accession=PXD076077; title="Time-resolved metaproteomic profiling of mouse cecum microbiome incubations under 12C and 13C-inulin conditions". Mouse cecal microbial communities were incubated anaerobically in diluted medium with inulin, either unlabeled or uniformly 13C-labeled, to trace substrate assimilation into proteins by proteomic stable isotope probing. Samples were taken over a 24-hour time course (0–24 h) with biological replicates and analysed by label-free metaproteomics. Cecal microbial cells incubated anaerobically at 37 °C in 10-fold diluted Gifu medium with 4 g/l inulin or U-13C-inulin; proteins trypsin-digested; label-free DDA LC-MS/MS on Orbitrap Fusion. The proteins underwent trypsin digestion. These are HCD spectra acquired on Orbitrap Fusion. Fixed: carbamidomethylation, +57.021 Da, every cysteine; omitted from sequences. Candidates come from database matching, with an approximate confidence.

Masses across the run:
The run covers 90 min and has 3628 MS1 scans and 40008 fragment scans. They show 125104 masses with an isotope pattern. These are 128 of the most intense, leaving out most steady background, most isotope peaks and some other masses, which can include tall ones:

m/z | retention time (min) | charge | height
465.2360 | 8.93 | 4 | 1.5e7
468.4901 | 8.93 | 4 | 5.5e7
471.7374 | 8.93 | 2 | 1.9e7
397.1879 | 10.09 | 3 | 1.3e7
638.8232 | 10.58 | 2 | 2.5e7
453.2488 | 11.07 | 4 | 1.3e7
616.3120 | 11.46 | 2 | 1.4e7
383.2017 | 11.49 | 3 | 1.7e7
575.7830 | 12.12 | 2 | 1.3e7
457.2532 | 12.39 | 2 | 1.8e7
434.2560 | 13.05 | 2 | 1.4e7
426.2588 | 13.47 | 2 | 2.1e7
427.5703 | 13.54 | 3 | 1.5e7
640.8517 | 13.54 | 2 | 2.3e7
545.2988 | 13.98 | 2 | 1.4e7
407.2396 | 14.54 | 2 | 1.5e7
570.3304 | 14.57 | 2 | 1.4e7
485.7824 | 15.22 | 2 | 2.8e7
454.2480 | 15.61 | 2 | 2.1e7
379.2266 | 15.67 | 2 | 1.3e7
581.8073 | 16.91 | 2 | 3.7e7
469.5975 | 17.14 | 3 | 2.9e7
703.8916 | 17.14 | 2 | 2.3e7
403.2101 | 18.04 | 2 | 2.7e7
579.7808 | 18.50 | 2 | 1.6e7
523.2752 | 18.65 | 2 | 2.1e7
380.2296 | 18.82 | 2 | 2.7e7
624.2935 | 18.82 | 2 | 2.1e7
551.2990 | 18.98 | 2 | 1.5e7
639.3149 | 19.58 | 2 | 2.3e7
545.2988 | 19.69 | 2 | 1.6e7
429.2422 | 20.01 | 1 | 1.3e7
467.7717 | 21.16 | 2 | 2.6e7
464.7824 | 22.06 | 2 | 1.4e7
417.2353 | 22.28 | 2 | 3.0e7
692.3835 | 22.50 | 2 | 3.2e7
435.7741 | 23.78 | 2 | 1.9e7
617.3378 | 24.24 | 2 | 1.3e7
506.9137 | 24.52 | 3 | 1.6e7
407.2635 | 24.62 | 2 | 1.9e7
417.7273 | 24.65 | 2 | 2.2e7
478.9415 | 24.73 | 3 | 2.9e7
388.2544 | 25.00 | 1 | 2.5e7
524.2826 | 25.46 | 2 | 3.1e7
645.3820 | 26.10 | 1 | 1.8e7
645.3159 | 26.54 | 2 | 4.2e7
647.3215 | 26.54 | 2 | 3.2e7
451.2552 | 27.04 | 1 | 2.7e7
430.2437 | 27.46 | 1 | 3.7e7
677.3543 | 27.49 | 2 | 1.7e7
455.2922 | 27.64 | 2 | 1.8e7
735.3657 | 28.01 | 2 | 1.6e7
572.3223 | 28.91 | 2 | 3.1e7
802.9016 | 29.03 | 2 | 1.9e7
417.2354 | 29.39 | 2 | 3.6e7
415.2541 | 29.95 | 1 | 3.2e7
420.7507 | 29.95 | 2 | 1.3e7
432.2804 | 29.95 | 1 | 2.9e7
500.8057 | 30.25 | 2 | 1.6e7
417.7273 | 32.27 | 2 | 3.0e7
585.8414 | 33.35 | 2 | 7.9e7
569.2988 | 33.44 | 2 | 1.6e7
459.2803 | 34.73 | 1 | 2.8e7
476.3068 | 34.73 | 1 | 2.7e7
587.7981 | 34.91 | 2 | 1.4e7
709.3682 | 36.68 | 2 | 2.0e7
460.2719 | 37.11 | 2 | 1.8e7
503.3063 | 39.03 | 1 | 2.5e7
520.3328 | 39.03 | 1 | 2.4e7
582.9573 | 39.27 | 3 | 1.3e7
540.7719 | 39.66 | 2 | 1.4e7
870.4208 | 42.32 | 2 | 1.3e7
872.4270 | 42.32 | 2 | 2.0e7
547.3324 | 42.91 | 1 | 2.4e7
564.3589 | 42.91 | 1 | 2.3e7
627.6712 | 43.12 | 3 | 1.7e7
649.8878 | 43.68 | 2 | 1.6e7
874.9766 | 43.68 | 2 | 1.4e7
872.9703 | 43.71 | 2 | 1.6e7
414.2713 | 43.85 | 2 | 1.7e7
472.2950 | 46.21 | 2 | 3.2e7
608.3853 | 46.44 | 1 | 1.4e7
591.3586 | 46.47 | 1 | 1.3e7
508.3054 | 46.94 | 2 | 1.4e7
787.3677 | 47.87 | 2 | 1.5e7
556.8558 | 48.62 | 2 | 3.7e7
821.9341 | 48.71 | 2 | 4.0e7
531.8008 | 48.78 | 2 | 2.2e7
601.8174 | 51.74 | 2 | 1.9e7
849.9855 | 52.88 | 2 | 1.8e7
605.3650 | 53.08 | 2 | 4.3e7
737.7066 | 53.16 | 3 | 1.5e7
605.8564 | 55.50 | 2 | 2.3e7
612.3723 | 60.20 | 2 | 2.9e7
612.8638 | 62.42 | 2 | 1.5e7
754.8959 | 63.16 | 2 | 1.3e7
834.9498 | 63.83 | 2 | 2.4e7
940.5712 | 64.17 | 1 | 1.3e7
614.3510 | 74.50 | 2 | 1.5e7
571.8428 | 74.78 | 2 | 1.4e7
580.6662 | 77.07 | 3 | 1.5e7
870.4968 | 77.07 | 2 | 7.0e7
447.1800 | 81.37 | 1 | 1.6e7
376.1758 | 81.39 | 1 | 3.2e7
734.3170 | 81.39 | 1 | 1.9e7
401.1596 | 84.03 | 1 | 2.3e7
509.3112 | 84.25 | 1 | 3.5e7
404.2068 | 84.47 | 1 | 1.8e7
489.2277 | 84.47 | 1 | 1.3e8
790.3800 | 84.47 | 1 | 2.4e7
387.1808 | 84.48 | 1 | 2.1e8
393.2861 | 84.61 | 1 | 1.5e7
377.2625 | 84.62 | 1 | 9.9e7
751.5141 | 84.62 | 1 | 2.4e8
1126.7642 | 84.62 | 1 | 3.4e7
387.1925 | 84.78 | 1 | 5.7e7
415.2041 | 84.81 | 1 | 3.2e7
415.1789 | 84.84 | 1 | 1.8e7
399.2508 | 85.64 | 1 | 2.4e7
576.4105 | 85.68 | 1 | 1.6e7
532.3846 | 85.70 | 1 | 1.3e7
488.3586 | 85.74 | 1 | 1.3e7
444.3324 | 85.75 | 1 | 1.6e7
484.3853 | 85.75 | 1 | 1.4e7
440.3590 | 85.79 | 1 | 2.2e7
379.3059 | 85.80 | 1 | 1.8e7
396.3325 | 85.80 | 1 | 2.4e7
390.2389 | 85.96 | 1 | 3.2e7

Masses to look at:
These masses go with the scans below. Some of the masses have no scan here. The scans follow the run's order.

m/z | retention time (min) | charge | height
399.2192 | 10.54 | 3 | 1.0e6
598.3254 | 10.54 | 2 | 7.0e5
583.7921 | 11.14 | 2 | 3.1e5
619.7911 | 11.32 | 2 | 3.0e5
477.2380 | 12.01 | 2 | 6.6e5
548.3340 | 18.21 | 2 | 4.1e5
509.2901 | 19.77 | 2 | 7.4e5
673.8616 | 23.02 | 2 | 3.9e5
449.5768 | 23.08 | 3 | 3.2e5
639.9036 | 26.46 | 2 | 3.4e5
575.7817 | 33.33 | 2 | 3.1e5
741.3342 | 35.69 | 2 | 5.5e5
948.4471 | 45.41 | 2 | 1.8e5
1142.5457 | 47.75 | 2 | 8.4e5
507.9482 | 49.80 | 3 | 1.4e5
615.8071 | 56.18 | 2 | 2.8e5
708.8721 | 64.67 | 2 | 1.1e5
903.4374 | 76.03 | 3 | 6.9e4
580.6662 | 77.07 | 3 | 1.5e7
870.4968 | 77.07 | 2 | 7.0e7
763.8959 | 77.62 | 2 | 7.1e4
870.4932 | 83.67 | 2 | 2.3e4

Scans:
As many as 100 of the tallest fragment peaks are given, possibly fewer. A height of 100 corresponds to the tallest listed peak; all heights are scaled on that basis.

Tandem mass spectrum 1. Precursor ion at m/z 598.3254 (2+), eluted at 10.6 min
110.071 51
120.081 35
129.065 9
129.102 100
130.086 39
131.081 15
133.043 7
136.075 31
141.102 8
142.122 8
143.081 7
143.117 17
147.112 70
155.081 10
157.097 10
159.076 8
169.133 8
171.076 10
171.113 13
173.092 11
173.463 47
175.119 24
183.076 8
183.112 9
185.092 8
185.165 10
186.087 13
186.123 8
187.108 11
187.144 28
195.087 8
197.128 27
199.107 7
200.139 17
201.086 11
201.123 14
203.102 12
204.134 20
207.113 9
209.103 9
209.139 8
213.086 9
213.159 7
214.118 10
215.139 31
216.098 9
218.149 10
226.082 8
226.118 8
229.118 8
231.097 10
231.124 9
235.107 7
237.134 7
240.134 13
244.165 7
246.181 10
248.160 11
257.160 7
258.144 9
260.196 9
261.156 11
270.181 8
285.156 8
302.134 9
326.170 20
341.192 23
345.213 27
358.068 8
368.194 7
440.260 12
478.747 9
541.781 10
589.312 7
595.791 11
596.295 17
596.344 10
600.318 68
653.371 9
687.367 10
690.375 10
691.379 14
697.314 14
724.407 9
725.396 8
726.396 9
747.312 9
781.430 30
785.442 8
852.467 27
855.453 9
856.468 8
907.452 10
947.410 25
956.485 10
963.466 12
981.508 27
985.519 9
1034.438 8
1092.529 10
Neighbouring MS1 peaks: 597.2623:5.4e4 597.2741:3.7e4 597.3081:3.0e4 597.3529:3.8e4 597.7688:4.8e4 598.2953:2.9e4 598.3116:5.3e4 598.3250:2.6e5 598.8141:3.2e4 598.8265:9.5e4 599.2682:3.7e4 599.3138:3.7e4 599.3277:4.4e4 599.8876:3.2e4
Assignment: LTEAGANVVHGK, 0.99
Annotated peaks: 147.11 y(1) +K, 204.13 y(2) +G, 341.19 y(3) +H, 440.26 y(4) +V, 653.37 y(6) +NV, 724.41 y(7) +A, 781.43 y(8) +G, 852.47 y(9) +A, 981.51 y(10) +E, 541.78 y(11) 2+ +T, 215.14 b(2) +LT, 855.45 b(9), 129.10 y(1)-H2O, 130.09 y(1)-NH3, 186.12 y(2)-H2O, 187.11 y(2)-NH3, 197.13 b(2)-H2O, 326.17 b(3)-H2O, 187.14 a(2), 285.16 internal-ANV, 302.13 internal-TEA, 110.07 imm. H

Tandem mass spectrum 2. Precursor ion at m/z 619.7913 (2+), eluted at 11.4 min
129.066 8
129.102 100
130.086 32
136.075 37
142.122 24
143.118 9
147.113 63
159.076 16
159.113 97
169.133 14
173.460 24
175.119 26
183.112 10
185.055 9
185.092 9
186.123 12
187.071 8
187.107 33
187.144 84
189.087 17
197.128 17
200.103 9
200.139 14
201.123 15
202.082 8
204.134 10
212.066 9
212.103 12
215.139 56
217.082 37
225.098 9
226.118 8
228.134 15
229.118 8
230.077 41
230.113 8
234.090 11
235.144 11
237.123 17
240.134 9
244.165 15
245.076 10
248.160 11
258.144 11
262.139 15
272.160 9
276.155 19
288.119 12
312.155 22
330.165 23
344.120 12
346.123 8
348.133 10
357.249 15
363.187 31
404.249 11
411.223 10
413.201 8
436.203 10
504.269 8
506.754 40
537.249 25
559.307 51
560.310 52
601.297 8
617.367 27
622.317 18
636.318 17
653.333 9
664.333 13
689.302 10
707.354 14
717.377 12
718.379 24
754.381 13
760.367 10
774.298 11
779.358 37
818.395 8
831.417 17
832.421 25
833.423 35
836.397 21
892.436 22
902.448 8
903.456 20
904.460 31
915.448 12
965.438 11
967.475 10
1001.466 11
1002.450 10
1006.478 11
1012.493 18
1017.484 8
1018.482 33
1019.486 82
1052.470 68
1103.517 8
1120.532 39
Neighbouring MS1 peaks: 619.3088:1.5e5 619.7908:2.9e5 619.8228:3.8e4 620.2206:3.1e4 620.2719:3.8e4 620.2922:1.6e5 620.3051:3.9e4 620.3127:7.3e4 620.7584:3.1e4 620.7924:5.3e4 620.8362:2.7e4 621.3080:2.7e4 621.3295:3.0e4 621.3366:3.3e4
Assignment: DNNLDEMKEK picked at isotope +3, 0.90
Annotated peaks: 147.11 y(1) +K, 276.16 y(2) +E, 404.25 y(3) +K, 664.33 y(5) +EM, 779.36 y(6) +D, 892.44 y(7) +L, 1006.48 y(8) +N, 1120.53 y(9) +N, 230.08 b(2) +DN, 344.12 b(3) +N, 129.10 y(1)-H2O, 130.09 y(1)-NH3, 258.14 y(2)-H2O, 212.07 b(2)-H2O, 202.08 a(2)

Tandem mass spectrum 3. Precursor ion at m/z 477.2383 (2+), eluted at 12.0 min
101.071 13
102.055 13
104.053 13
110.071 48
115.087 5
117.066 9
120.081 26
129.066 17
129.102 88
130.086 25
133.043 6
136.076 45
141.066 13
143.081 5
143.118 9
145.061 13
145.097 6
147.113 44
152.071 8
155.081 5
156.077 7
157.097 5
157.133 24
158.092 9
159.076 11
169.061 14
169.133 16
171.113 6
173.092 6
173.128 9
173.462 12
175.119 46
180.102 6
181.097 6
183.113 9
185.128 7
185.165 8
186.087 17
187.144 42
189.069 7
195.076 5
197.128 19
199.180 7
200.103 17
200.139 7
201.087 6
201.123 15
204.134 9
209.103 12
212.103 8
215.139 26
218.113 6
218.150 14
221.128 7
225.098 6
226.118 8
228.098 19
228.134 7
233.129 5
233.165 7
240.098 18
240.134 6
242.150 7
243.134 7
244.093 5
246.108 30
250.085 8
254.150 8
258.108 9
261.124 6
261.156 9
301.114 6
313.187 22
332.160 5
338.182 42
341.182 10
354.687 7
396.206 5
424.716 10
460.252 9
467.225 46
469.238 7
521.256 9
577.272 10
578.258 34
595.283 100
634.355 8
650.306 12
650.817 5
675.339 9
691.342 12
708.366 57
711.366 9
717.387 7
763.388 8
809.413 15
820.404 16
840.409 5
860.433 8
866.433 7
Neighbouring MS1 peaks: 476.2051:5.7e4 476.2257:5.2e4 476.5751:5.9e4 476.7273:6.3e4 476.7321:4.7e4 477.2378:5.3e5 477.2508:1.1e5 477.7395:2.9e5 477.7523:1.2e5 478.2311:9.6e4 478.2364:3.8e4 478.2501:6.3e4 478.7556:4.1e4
Assignment: SGTLQEYR, 0.99
Annotated peaks: 175.12 y(1) +R, 338.18 y(2) +Y, 467.23 y(3) +E, 595.28 y(4) +Q, 708.37 y(5) +L, 354.69 y(5) 2+, 809.41 y(6) +T, 866.43 y(7) +G, 145.06 b(2) +SG, 246.11 b(3) +T, 158.09 y(1)-NH3, 577.27 y(4)-H2O, 578.26 y(4)-NH3, 691.34 y(5)-NH3, 396.21 y(6)-H2O 2+, 424.72 y(7)-H2O 2+, 228.10 b(3)-H2O, 341.18 b(4)-H2O, 469.24 b(5)-H2O, 117.07 a(2), 218.11 a(3), 101.07 imm. Q, 102.06 imm. E, 136.08 imm. Y

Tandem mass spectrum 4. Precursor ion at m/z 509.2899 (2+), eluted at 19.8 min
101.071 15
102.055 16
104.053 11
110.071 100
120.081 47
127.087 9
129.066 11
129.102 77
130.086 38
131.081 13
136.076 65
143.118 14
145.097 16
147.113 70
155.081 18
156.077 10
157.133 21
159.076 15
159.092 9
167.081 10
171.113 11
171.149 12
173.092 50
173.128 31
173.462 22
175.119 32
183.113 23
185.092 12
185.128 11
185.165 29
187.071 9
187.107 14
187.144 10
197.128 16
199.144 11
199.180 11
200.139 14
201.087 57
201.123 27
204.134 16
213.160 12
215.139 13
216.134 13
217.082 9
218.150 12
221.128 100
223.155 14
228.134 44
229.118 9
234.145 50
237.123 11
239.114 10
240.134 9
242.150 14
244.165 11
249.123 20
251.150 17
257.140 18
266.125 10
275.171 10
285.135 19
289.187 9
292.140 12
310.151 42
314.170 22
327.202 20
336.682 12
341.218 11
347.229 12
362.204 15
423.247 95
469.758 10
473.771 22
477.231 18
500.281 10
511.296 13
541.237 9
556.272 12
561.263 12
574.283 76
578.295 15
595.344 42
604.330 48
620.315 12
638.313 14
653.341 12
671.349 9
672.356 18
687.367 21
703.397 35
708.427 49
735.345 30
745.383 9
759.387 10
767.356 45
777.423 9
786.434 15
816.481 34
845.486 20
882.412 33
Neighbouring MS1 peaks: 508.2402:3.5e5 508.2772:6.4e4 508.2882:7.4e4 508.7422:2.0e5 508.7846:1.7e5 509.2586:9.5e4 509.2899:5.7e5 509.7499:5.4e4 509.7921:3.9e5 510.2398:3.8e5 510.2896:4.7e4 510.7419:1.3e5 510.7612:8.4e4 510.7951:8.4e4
Assignment: ATHITFLSK, 0.99
Annotated peaks: 147.11 y(1) +K, 234.15 y(2) +S, 347.23 y(3) +L, 595.34 y(5) +TF, 708.43 y(6) +I, 845.49 y(7) +H, 423.25 y(7) 2+, 473.77 y(8) 2+ +T, 173.09 b(2) +AT, 310.15 b(3) +H, 671.35 b(6) +ITF, 129.10 y(1)-H2O, 130.09 y(1)-NH3, 216.13 y(2)-H2O, 155.08 b(2)-H2O, 292.14 b(3)-H2O, 653.34 b(6)-H2O, 145.10 a(2), 500.28 parent-H2O 2+, 362.20 internal-ITF, 110.07 imm. H, 120.08 imm. F
Probable second peptide in the scan: AELVSEVAAK, charge 2, m/z 508.78; its peaks: 201.09 b(2), 218.15 y(2), 289.19 y(3), 314.17 b(3), 604.33 y(6), 703.40 y(7), 816.48 y(8)

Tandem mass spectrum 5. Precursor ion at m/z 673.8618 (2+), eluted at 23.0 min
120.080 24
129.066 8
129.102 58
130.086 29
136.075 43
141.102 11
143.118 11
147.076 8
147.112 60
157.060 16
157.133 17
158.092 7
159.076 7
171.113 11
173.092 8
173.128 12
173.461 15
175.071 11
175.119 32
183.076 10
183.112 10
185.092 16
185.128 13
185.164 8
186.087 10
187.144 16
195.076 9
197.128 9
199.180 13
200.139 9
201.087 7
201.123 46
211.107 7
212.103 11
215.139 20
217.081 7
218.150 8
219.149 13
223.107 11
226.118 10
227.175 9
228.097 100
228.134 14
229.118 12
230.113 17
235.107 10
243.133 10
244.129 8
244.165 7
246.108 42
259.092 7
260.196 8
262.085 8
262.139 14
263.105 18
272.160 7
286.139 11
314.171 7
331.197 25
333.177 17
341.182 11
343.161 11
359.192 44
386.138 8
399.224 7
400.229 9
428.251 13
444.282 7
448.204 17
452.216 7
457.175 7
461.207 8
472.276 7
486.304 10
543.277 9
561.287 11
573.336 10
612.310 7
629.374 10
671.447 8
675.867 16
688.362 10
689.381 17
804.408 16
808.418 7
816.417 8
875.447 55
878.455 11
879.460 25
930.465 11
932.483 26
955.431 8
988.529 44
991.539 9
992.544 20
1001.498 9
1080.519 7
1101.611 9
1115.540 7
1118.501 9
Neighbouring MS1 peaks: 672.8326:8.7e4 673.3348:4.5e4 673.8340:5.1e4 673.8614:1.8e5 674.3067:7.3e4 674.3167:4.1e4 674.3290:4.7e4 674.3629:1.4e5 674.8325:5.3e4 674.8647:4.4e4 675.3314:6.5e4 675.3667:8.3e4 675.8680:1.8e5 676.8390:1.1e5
Assignment: SSALLADKIDADK, 0.99
Annotated peaks: 147.11 y(1) +K, 262.14 y(2) +D, 333.18 y(3) +A, 448.20 y(4) +D, 561.29 y(5) +I, 689.38 y(6) +K, 804.41 y(7) +D, 875.45 y(8) +A, 988.53 y(9) +L, 1101.61 y(10) +L, 175.07 b(2) +SS, 246.11 b(3) +A, 359.19 b(4) +L, 472.28 b(5) +L, 129.10 y(1)-H2O, 130.09 y(1)-NH3, 244.13 y(2)-H2O, 543.28 y(5)-H2O, 157.06 b(2)-H2O, 228.10 b(3)-H2O, 341.18 b(4)-H2O, 147.08 a(2), 331.20 a(4), 444.28 a(5), 272.16 internal-SAL, 428.25 internal-LADK

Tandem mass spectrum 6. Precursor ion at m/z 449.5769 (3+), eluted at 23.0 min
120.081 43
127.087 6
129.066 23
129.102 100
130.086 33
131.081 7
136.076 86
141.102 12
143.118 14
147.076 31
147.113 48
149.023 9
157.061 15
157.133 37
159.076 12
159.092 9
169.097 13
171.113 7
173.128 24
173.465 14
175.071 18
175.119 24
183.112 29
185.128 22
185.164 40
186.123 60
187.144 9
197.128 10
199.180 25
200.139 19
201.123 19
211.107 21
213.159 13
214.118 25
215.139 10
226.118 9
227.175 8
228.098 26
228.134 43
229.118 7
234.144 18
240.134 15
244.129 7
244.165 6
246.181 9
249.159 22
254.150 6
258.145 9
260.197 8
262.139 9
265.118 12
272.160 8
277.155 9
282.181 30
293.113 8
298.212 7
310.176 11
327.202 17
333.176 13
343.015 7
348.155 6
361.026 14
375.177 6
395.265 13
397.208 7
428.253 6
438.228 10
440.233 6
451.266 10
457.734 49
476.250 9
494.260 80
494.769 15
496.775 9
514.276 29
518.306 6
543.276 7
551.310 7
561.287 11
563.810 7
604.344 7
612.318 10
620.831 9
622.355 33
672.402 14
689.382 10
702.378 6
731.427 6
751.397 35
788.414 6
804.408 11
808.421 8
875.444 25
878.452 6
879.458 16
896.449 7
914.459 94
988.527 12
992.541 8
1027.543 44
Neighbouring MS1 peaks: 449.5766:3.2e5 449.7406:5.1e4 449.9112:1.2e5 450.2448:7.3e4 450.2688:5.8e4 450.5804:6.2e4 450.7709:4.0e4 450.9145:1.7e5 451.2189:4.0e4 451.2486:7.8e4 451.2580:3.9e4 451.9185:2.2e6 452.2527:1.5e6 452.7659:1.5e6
Same neutral mass as scan 5, at another charge and at about the same time. Shared peaks include that scan's y(1), y(2), y(3), y(5), y(6), y(7), y(8) and y(9).
Assignment: SSALLADKIDADK, 0.99
Annotated peaks: 147.11 y(1) +K, 262.14 y(2) +D, 333.18 y(3) +A, 561.29 y(5) +ID, 689.38 y(6) +K, 804.41 y(7) +D, 875.44 y(8) +A, 438.23 y(8) 2+, 988.53 y(9) +L, 494.77 y(9) 2+, 551.31 y(10) 2+ +L, 175.07 b(2) +SS, 129.10 y(1)-H2O, 130.09 y(1)-NH3, 244.13 y(2)-H2O, 543.28 y(5)-H2O, 157.06 b(2)-H2O, 228.10 b(3)-H2O, 147.08 a(2)

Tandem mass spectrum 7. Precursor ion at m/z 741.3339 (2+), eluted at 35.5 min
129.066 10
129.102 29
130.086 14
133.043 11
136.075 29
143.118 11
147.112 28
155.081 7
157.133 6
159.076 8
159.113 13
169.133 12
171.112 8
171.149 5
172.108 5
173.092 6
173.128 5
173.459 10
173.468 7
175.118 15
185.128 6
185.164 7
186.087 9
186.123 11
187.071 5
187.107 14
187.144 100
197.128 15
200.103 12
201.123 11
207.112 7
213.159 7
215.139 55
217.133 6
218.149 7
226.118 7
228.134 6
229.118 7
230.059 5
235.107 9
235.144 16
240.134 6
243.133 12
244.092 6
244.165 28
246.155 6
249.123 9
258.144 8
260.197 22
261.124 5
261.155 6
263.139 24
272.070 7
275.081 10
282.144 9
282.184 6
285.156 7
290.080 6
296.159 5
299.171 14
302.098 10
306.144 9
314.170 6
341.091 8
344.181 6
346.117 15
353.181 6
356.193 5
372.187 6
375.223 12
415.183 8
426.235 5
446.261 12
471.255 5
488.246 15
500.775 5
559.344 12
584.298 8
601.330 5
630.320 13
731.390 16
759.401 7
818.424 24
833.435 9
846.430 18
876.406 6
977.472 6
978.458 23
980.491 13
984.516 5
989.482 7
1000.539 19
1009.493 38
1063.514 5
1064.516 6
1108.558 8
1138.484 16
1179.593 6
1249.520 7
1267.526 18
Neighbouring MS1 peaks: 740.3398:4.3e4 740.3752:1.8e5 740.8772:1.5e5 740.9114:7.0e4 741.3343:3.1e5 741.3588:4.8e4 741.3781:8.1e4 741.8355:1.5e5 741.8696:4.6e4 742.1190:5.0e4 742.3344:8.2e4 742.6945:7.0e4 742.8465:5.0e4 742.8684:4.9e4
Assignment: TLECCSGDLADLK, 0.50 or TIECCSGDLADLK, 0.50
The I/L forms fit the peaks equally well.
Annotated peaks, taking the likeliest candidate: 147.11 y(1) +K, 260.20 y(2) +L, 375.22 y(3) +D, 446.26 y(4) +A, 559.34 y(5) +L, 731.39 y(7) +GD, 818.42 y(8) +S, 978.46 y(9) +C, 1138.48 y(10) +C, 1267.53 y(11) +E, 215.14 b(2) +TL, 344.18 b(3) +E, 129.10 y(1)-H2O, 130.09 y(1)-NH3, 1249.52 y(11)-H2O, 197.13 b(2)-H2O, 187.14 a(2), 415.18 internal-DLAD, 133.04 imm. C(cam)

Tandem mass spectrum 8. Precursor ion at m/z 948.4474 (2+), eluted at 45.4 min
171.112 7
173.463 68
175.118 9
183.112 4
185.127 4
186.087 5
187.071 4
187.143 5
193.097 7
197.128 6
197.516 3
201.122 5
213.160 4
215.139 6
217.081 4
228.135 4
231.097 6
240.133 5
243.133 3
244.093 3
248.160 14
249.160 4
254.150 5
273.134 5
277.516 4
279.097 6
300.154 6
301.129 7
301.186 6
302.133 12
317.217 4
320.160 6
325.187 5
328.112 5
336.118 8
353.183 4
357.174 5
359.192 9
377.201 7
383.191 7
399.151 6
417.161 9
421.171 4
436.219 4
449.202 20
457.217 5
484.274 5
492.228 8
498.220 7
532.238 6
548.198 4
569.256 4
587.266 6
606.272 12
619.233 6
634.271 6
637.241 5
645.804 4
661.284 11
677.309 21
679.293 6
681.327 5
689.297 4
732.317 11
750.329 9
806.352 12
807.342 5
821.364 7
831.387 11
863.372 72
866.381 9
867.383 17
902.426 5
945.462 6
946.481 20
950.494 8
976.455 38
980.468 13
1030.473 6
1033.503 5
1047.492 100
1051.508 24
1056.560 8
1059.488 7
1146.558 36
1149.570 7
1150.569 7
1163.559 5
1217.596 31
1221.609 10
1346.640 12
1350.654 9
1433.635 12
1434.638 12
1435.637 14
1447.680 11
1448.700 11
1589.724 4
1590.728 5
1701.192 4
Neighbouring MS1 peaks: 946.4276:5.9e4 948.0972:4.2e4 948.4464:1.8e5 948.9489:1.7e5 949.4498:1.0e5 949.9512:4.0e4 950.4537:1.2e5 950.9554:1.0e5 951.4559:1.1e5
Assignment: LGYDTEAVALGEANDETK, 0.99
Annotated peaks: 248.16 y(2) +TK, 377.20 y(3) +E, 492.23 y(4) +D, 606.27 y(5) +N, 677.31 y(6) +A, 806.35 y(7) +E, 863.37 y(8) +G, 976.46 y(9) +L, 1047.49 y(10) +A, 1146.56 y(11) +V, 1217.60 y(12) +A, 1346.64 y(13) +E, 1447.68 y(14) +T, 171.11 b(2) +LG, 449.20 b(4) +YD, 679.29 b(6) +TE, 750.33 b(7) +A, 359.19 y(3)-H2O, 1030.47 y(10)-NH3, 532.24 b(5)-H2O, 661.28 b(6)-H2O, 732.32 b(7)-H2O, 831.39 b(8)-H2O, 902.43 b(9)-H2O, 185.13 internal-AL, 186.09 internal-AN, 187.07 internal-GE, 217.08 internal-DT, 231.10 internal-TE, 279.10 internal-YD, 300.15 internal-EAV, 302.13 internal-TEA, 336.12 internal-GYD, 417.16 internal-DTEA

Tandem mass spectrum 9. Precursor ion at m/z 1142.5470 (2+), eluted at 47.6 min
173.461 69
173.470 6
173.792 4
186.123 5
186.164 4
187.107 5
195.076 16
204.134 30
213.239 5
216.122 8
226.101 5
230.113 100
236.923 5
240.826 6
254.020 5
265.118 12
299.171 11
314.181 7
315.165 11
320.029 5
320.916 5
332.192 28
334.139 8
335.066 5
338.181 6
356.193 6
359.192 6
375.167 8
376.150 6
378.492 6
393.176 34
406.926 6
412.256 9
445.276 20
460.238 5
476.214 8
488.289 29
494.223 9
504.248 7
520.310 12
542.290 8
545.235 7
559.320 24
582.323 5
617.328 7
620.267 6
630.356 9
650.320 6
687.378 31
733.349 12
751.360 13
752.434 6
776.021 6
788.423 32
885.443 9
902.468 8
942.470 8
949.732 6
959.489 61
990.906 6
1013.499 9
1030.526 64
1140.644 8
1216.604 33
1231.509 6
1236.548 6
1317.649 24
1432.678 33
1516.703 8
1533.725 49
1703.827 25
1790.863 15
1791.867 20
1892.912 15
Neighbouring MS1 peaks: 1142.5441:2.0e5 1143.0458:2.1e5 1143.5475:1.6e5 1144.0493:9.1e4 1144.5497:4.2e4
Assignment: unassigned

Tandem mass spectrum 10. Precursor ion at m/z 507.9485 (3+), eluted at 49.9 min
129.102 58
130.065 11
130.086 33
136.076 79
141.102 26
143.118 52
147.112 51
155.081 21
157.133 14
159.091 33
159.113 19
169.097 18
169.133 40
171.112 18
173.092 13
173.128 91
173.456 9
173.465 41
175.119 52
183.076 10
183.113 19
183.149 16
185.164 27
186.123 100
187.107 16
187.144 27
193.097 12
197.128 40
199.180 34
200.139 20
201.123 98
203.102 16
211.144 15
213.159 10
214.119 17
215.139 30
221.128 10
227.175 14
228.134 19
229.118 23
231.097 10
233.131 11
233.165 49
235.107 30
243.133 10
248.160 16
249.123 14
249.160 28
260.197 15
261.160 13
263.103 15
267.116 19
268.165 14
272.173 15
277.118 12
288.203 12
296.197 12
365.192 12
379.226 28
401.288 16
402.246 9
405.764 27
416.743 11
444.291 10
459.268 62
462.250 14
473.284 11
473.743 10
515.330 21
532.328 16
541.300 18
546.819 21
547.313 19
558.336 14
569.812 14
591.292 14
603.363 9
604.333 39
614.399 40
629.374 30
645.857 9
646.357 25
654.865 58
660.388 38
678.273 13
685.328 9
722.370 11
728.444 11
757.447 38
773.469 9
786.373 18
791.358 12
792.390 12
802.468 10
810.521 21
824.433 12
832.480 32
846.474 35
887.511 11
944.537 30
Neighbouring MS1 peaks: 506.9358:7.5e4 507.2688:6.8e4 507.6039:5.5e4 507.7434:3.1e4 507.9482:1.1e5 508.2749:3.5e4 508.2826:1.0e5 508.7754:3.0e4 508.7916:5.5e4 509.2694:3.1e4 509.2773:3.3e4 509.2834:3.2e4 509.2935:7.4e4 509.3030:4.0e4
Assignment: NVGLGHGNLGAMLLR, 0.99
Annotated peaks: 175.12 y(1) +R, 288.20 y(2) +L, 401.29 y(3) +L, 532.33 y(4) +M, 603.36 y(5) +A, 660.39 y(6) +G, 773.47 y(7) +L, 887.51 y(8) +N, 944.54 y(9) +G, 541.30 y(10) 2+ +H, 569.81 y(11) 2+ +G, 654.87 y(13) 2+ +GL, 214.12 b(2) +NV, 646.36 y(13)-NH3 2+, 186.12 a(2)

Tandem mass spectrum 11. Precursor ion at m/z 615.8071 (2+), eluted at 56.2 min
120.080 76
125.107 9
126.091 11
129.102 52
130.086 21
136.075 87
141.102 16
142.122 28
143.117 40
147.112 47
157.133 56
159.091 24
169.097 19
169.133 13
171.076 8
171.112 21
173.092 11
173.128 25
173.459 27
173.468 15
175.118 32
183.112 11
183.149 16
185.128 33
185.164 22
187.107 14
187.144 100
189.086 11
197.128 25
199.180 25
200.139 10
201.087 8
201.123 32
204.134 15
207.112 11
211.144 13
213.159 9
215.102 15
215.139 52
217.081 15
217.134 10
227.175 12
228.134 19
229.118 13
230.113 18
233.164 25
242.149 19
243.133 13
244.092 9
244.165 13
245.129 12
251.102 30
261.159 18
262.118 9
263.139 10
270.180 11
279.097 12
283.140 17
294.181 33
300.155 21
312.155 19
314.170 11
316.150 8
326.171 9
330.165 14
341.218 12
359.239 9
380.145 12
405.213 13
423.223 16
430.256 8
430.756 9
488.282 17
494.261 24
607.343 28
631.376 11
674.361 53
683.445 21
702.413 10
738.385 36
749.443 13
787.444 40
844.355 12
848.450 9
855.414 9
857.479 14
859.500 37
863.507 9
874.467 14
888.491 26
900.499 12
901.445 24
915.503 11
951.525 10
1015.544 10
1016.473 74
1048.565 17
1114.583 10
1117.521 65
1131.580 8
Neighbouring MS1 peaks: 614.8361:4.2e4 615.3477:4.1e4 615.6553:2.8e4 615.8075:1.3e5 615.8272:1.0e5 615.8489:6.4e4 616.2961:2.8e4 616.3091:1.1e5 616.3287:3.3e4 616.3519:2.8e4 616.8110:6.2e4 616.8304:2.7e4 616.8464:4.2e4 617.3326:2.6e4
Assignment: ITDYMLAEFK, 0.99
Annotated peaks: 147.11 y(1) +K, 294.18 y(2) +F, 423.22 y(3) +E, 494.26 y(4) +A, 607.34 y(5) +L, 738.39 y(6) +M, 901.45 y(7) +Y, 1016.47 y(8) +D, 1117.52 y(9) +T, 215.14 b(2) +IT, 330.17 b(3) +D, 129.10 y(1)-H2O, 130.09 y(1)-NH3, 405.21 y(3)-H2O, 197.13 b(2)-H2O, 312.16 b(3)-H2O, 187.14 a(2), 314.17 internal-LAE, 380.15 internal-TDY, 120.08 imm. F, 136.08 imm. Y

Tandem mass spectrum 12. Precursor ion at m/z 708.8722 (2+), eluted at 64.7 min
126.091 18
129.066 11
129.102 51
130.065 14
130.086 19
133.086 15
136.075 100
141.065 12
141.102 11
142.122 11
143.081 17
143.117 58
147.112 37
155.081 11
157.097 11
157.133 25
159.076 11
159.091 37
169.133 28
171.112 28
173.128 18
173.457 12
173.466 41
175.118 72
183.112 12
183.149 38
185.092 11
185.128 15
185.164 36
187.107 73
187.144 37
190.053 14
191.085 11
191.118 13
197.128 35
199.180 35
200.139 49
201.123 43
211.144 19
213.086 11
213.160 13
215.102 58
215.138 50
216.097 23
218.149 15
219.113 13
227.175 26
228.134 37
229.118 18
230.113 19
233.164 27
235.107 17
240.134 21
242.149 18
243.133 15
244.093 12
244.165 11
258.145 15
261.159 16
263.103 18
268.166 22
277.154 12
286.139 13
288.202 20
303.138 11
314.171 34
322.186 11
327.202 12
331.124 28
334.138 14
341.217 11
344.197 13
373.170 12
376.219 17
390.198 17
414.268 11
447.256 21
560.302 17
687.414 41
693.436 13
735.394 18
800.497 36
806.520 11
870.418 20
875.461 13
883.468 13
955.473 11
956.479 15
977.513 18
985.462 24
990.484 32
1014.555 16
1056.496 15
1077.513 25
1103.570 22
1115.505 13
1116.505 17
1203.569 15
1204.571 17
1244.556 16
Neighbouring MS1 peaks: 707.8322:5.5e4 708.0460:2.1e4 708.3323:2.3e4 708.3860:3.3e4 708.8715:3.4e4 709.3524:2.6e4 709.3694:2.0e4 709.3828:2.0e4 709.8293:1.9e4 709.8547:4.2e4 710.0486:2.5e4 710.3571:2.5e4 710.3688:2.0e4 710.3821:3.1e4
Assignment: DVVIDEWLATQK, 0.99
Annotated peaks: 147.11 y(1) +K, 376.22 y(3) +TQ, 447.26 y(4) +A, 875.46 y(7) +EWL, 990.48 y(8) +D, 1103.57 y(9) +I, 215.10 b(2) +DV, 314.17 b(3) +V, 129.10 y(1)-H2O, 130.09 y(1)-NH3, 258.15 y(2)-NH3, 187.11 a(2), 159.09 imm. W

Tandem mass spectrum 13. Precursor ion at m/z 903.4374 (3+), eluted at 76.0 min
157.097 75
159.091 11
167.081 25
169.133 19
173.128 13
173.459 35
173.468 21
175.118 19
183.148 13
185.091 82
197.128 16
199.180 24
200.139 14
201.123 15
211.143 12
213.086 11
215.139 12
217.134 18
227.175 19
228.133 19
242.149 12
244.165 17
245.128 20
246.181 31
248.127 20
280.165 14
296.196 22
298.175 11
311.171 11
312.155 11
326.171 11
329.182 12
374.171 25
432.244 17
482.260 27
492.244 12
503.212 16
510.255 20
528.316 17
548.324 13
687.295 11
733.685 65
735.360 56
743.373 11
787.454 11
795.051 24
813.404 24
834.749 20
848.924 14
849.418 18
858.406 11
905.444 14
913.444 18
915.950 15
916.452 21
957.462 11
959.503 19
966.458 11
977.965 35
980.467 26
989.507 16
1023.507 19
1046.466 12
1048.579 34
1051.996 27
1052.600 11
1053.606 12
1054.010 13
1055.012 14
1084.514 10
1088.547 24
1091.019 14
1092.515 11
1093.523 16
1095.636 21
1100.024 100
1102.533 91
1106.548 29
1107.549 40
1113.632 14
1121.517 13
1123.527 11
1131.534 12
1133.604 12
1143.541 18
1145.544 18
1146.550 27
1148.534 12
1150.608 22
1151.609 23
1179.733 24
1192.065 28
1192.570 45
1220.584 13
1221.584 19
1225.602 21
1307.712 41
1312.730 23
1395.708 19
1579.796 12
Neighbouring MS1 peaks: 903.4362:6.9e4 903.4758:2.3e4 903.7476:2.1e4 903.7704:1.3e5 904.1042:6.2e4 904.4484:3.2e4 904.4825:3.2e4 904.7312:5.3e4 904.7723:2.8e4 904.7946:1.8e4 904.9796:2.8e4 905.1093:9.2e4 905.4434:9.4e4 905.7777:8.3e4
Assignment: (pyro)-QTLPSPFEEATEGLHEGDIIEGEVK, 0.99
Annotated peaks: 246.18 y(2) +VK, 432.24 y(4) +GE, 787.45 y(7) +IIE, 959.50 y(9) +GD, 1088.55 y(10) +E, 1225.60 y(11) +H, 1395.71 y(13) +GL, 813.40 y(15) 2+ +TE, 848.92 y(16) 2+ +A, 913.44 y(17) 2+ +E, 977.97 y(18) 2+ +E, 1100.02 y(20) 2+ +PF, 1143.54 y(21) 2+ +S, 1192.07 y(22) 2+ +P, 795.05 y(22) 3+, 213.09 b(2) +(pyro)-QT, 326.17 b(3) +L, 510.26 b(5) +PS, 1091.02 y(20)-H2O 2+, 492.24 b(5)-H2O, 185.09 a(2), 298.18 a(3), 482.26 a(5), 374.17 internal-PFE, 503.21 internal-PFEE, 687.30 internal-PSPFEE, 849.42 y(16) 2+ 13C, 1192.57 y(22) 2+ 13C

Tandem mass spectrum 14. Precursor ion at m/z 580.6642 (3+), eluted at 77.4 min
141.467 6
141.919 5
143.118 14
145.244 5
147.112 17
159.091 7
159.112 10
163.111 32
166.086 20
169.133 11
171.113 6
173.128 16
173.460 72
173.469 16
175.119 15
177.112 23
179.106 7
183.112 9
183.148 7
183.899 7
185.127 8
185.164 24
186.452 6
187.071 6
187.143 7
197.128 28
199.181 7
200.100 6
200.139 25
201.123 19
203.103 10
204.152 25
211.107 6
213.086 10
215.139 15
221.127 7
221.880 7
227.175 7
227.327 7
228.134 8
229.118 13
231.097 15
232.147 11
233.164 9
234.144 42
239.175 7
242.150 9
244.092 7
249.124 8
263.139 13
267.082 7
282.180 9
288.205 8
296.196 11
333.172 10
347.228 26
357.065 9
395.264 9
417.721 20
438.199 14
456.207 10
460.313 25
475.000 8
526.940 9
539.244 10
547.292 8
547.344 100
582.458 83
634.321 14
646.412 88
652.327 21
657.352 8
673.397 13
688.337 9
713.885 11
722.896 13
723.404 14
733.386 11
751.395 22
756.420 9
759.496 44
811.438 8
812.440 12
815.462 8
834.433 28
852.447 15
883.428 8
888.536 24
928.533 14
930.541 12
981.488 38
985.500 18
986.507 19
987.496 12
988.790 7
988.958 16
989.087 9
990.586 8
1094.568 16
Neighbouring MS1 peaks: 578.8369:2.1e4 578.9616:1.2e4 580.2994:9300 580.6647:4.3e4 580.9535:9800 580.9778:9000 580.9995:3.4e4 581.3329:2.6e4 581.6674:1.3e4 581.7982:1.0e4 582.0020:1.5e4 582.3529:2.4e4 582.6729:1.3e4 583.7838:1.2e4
Assignment: VPVPDGSVTELVSILSK, 0.98
Annotated peaks: 147.11 y(1) +K, 234.14 y(2) +S, 347.23 y(3) +L, 460.31 y(4) +I, 547.34 y(5) +S, 646.41 y(6) +V, 759.50 y(7) +L, 888.54 y(8) +E, 722.90 y(14) 2+, 197.13 b(2) +VP, 296.20 b(3) +V, 652.33 b(7), 751.40 b(8) +V, 852.45 b(9) +T, 981.49 b(10) +E, 1094.57 b(11) +L, 713.89 y(14)-H2O 2+, 812.44 y(16)-NH3 2+, 634.32 b(7)-H2O, 733.39 b(8)-H2O, 834.43 b(9)-H2O, 169.13 a(2), 723.40 a(8), 456.21 internal-PDGSV

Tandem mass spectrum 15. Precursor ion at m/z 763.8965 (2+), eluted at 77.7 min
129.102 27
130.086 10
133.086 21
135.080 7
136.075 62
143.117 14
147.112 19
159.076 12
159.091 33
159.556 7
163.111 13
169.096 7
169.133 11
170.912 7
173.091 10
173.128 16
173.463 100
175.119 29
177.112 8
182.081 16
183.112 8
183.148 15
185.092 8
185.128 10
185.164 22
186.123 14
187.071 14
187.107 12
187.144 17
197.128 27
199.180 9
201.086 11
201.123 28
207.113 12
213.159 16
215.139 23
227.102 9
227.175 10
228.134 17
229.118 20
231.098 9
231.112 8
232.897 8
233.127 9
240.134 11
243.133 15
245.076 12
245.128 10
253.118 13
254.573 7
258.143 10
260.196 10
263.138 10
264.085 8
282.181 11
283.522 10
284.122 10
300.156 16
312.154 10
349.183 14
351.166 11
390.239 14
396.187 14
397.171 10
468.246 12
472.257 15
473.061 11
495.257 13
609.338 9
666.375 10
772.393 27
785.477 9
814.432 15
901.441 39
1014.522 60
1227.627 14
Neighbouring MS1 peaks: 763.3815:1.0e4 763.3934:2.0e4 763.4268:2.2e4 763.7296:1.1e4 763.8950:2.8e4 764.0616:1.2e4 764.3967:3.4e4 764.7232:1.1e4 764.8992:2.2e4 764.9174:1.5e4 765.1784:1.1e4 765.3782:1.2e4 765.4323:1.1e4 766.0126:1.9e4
Assignment: EGLNVLEYFISSR, 0.99
Annotated peaks: 175.12 y(1) +R, 349.18 y(3) +SS, 609.34 y(5) +FI, 772.39 y(6) +Y, 901.44 y(7) +E, 1014.52 y(8) +L, 1227.63 y(10) +NV, 187.07 b(2) +EG, 300.16 b(3) +L, 396.19 b(4)-H2O, 397.17 b(4)-NH3, 495.26 b(5)-H2O, 159.08 a(2), 136.08 imm. Y

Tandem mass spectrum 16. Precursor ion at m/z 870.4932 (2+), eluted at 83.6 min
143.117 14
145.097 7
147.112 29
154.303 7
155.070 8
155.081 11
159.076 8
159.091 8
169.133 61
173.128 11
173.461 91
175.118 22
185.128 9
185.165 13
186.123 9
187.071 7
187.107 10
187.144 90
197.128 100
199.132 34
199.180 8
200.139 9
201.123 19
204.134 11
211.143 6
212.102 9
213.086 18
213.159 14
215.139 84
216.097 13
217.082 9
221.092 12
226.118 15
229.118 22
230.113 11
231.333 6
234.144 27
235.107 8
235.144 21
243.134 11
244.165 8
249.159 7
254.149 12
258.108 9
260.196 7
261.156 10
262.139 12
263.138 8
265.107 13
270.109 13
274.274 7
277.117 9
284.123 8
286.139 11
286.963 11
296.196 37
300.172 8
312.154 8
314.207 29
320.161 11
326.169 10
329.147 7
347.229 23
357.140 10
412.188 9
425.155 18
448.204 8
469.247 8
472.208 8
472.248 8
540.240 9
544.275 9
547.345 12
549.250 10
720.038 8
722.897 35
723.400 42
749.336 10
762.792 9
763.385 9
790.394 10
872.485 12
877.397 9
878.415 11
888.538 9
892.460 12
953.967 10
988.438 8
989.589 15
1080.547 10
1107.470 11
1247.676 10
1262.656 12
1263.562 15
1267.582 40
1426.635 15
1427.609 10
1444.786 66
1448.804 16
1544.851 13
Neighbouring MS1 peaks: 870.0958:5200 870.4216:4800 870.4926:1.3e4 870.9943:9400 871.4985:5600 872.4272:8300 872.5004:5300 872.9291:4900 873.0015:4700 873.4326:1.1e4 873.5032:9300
The same neutral mass as scan 14, at another charge, but 6 min later. The peaks in common include scan 14's b(2), b(3), y(1), y(2), y(3), y(5), y(8) and y(14) 2+.
Assignment: VPVPDGSVTELVSILSK, 0.99
Annotated peaks: 147.11 y(1) +K, 234.14 y(2) +S, 347.23 y(3) +L, 547.35 y(5) +SI, 888.54 y(8) +ELV, 989.59 y(9) +T, 1444.79 y(14), 722.90 y(14) 2+, 197.13 b(2) +VP, 296.20 b(3) +V, 1262.66 b(13)-H2O, 169.13 a(2), 270.11 internal-PDG, 312.15 internal-VPD, 314.21 internal-SIL, 357.14 internal-PDGS, 723.40 y(14) 2+ 13C

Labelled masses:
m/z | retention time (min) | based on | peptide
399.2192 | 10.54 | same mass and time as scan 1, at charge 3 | LTEAGANVVHGK
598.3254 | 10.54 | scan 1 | LTEAGANVVHGK
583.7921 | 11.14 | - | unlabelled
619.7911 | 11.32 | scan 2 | DNNLDEMKEK picked at isotope +3
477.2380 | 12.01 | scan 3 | SGTLQEYR
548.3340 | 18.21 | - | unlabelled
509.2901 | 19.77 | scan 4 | ATHITFLSK
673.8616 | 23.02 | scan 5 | SSALLADKIDADK
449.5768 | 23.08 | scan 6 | SSALLADKIDADK
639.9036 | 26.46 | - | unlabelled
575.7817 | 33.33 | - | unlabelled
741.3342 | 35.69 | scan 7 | TLECCSGDLADLK (I or L uncertain)
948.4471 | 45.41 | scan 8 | LGYDTEAVALGEANDETK
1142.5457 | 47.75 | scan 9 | unlabelled
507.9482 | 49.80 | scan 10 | NVGLGHGNLGAMLLR
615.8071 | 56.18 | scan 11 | ITDYMLAEFK
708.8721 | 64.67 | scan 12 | DVVIDEWLATQK
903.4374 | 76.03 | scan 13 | (pyro)-QTLPSPFEEATEGLHEGDIIEGEVK
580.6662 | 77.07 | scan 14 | VPVPDGSVTELVSILSK
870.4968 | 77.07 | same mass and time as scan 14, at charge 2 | VPVPDGSVTELVSILSK
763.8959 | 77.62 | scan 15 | EGLNVLEYFISSR
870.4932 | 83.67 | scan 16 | VPVPDGSVTELVSILSK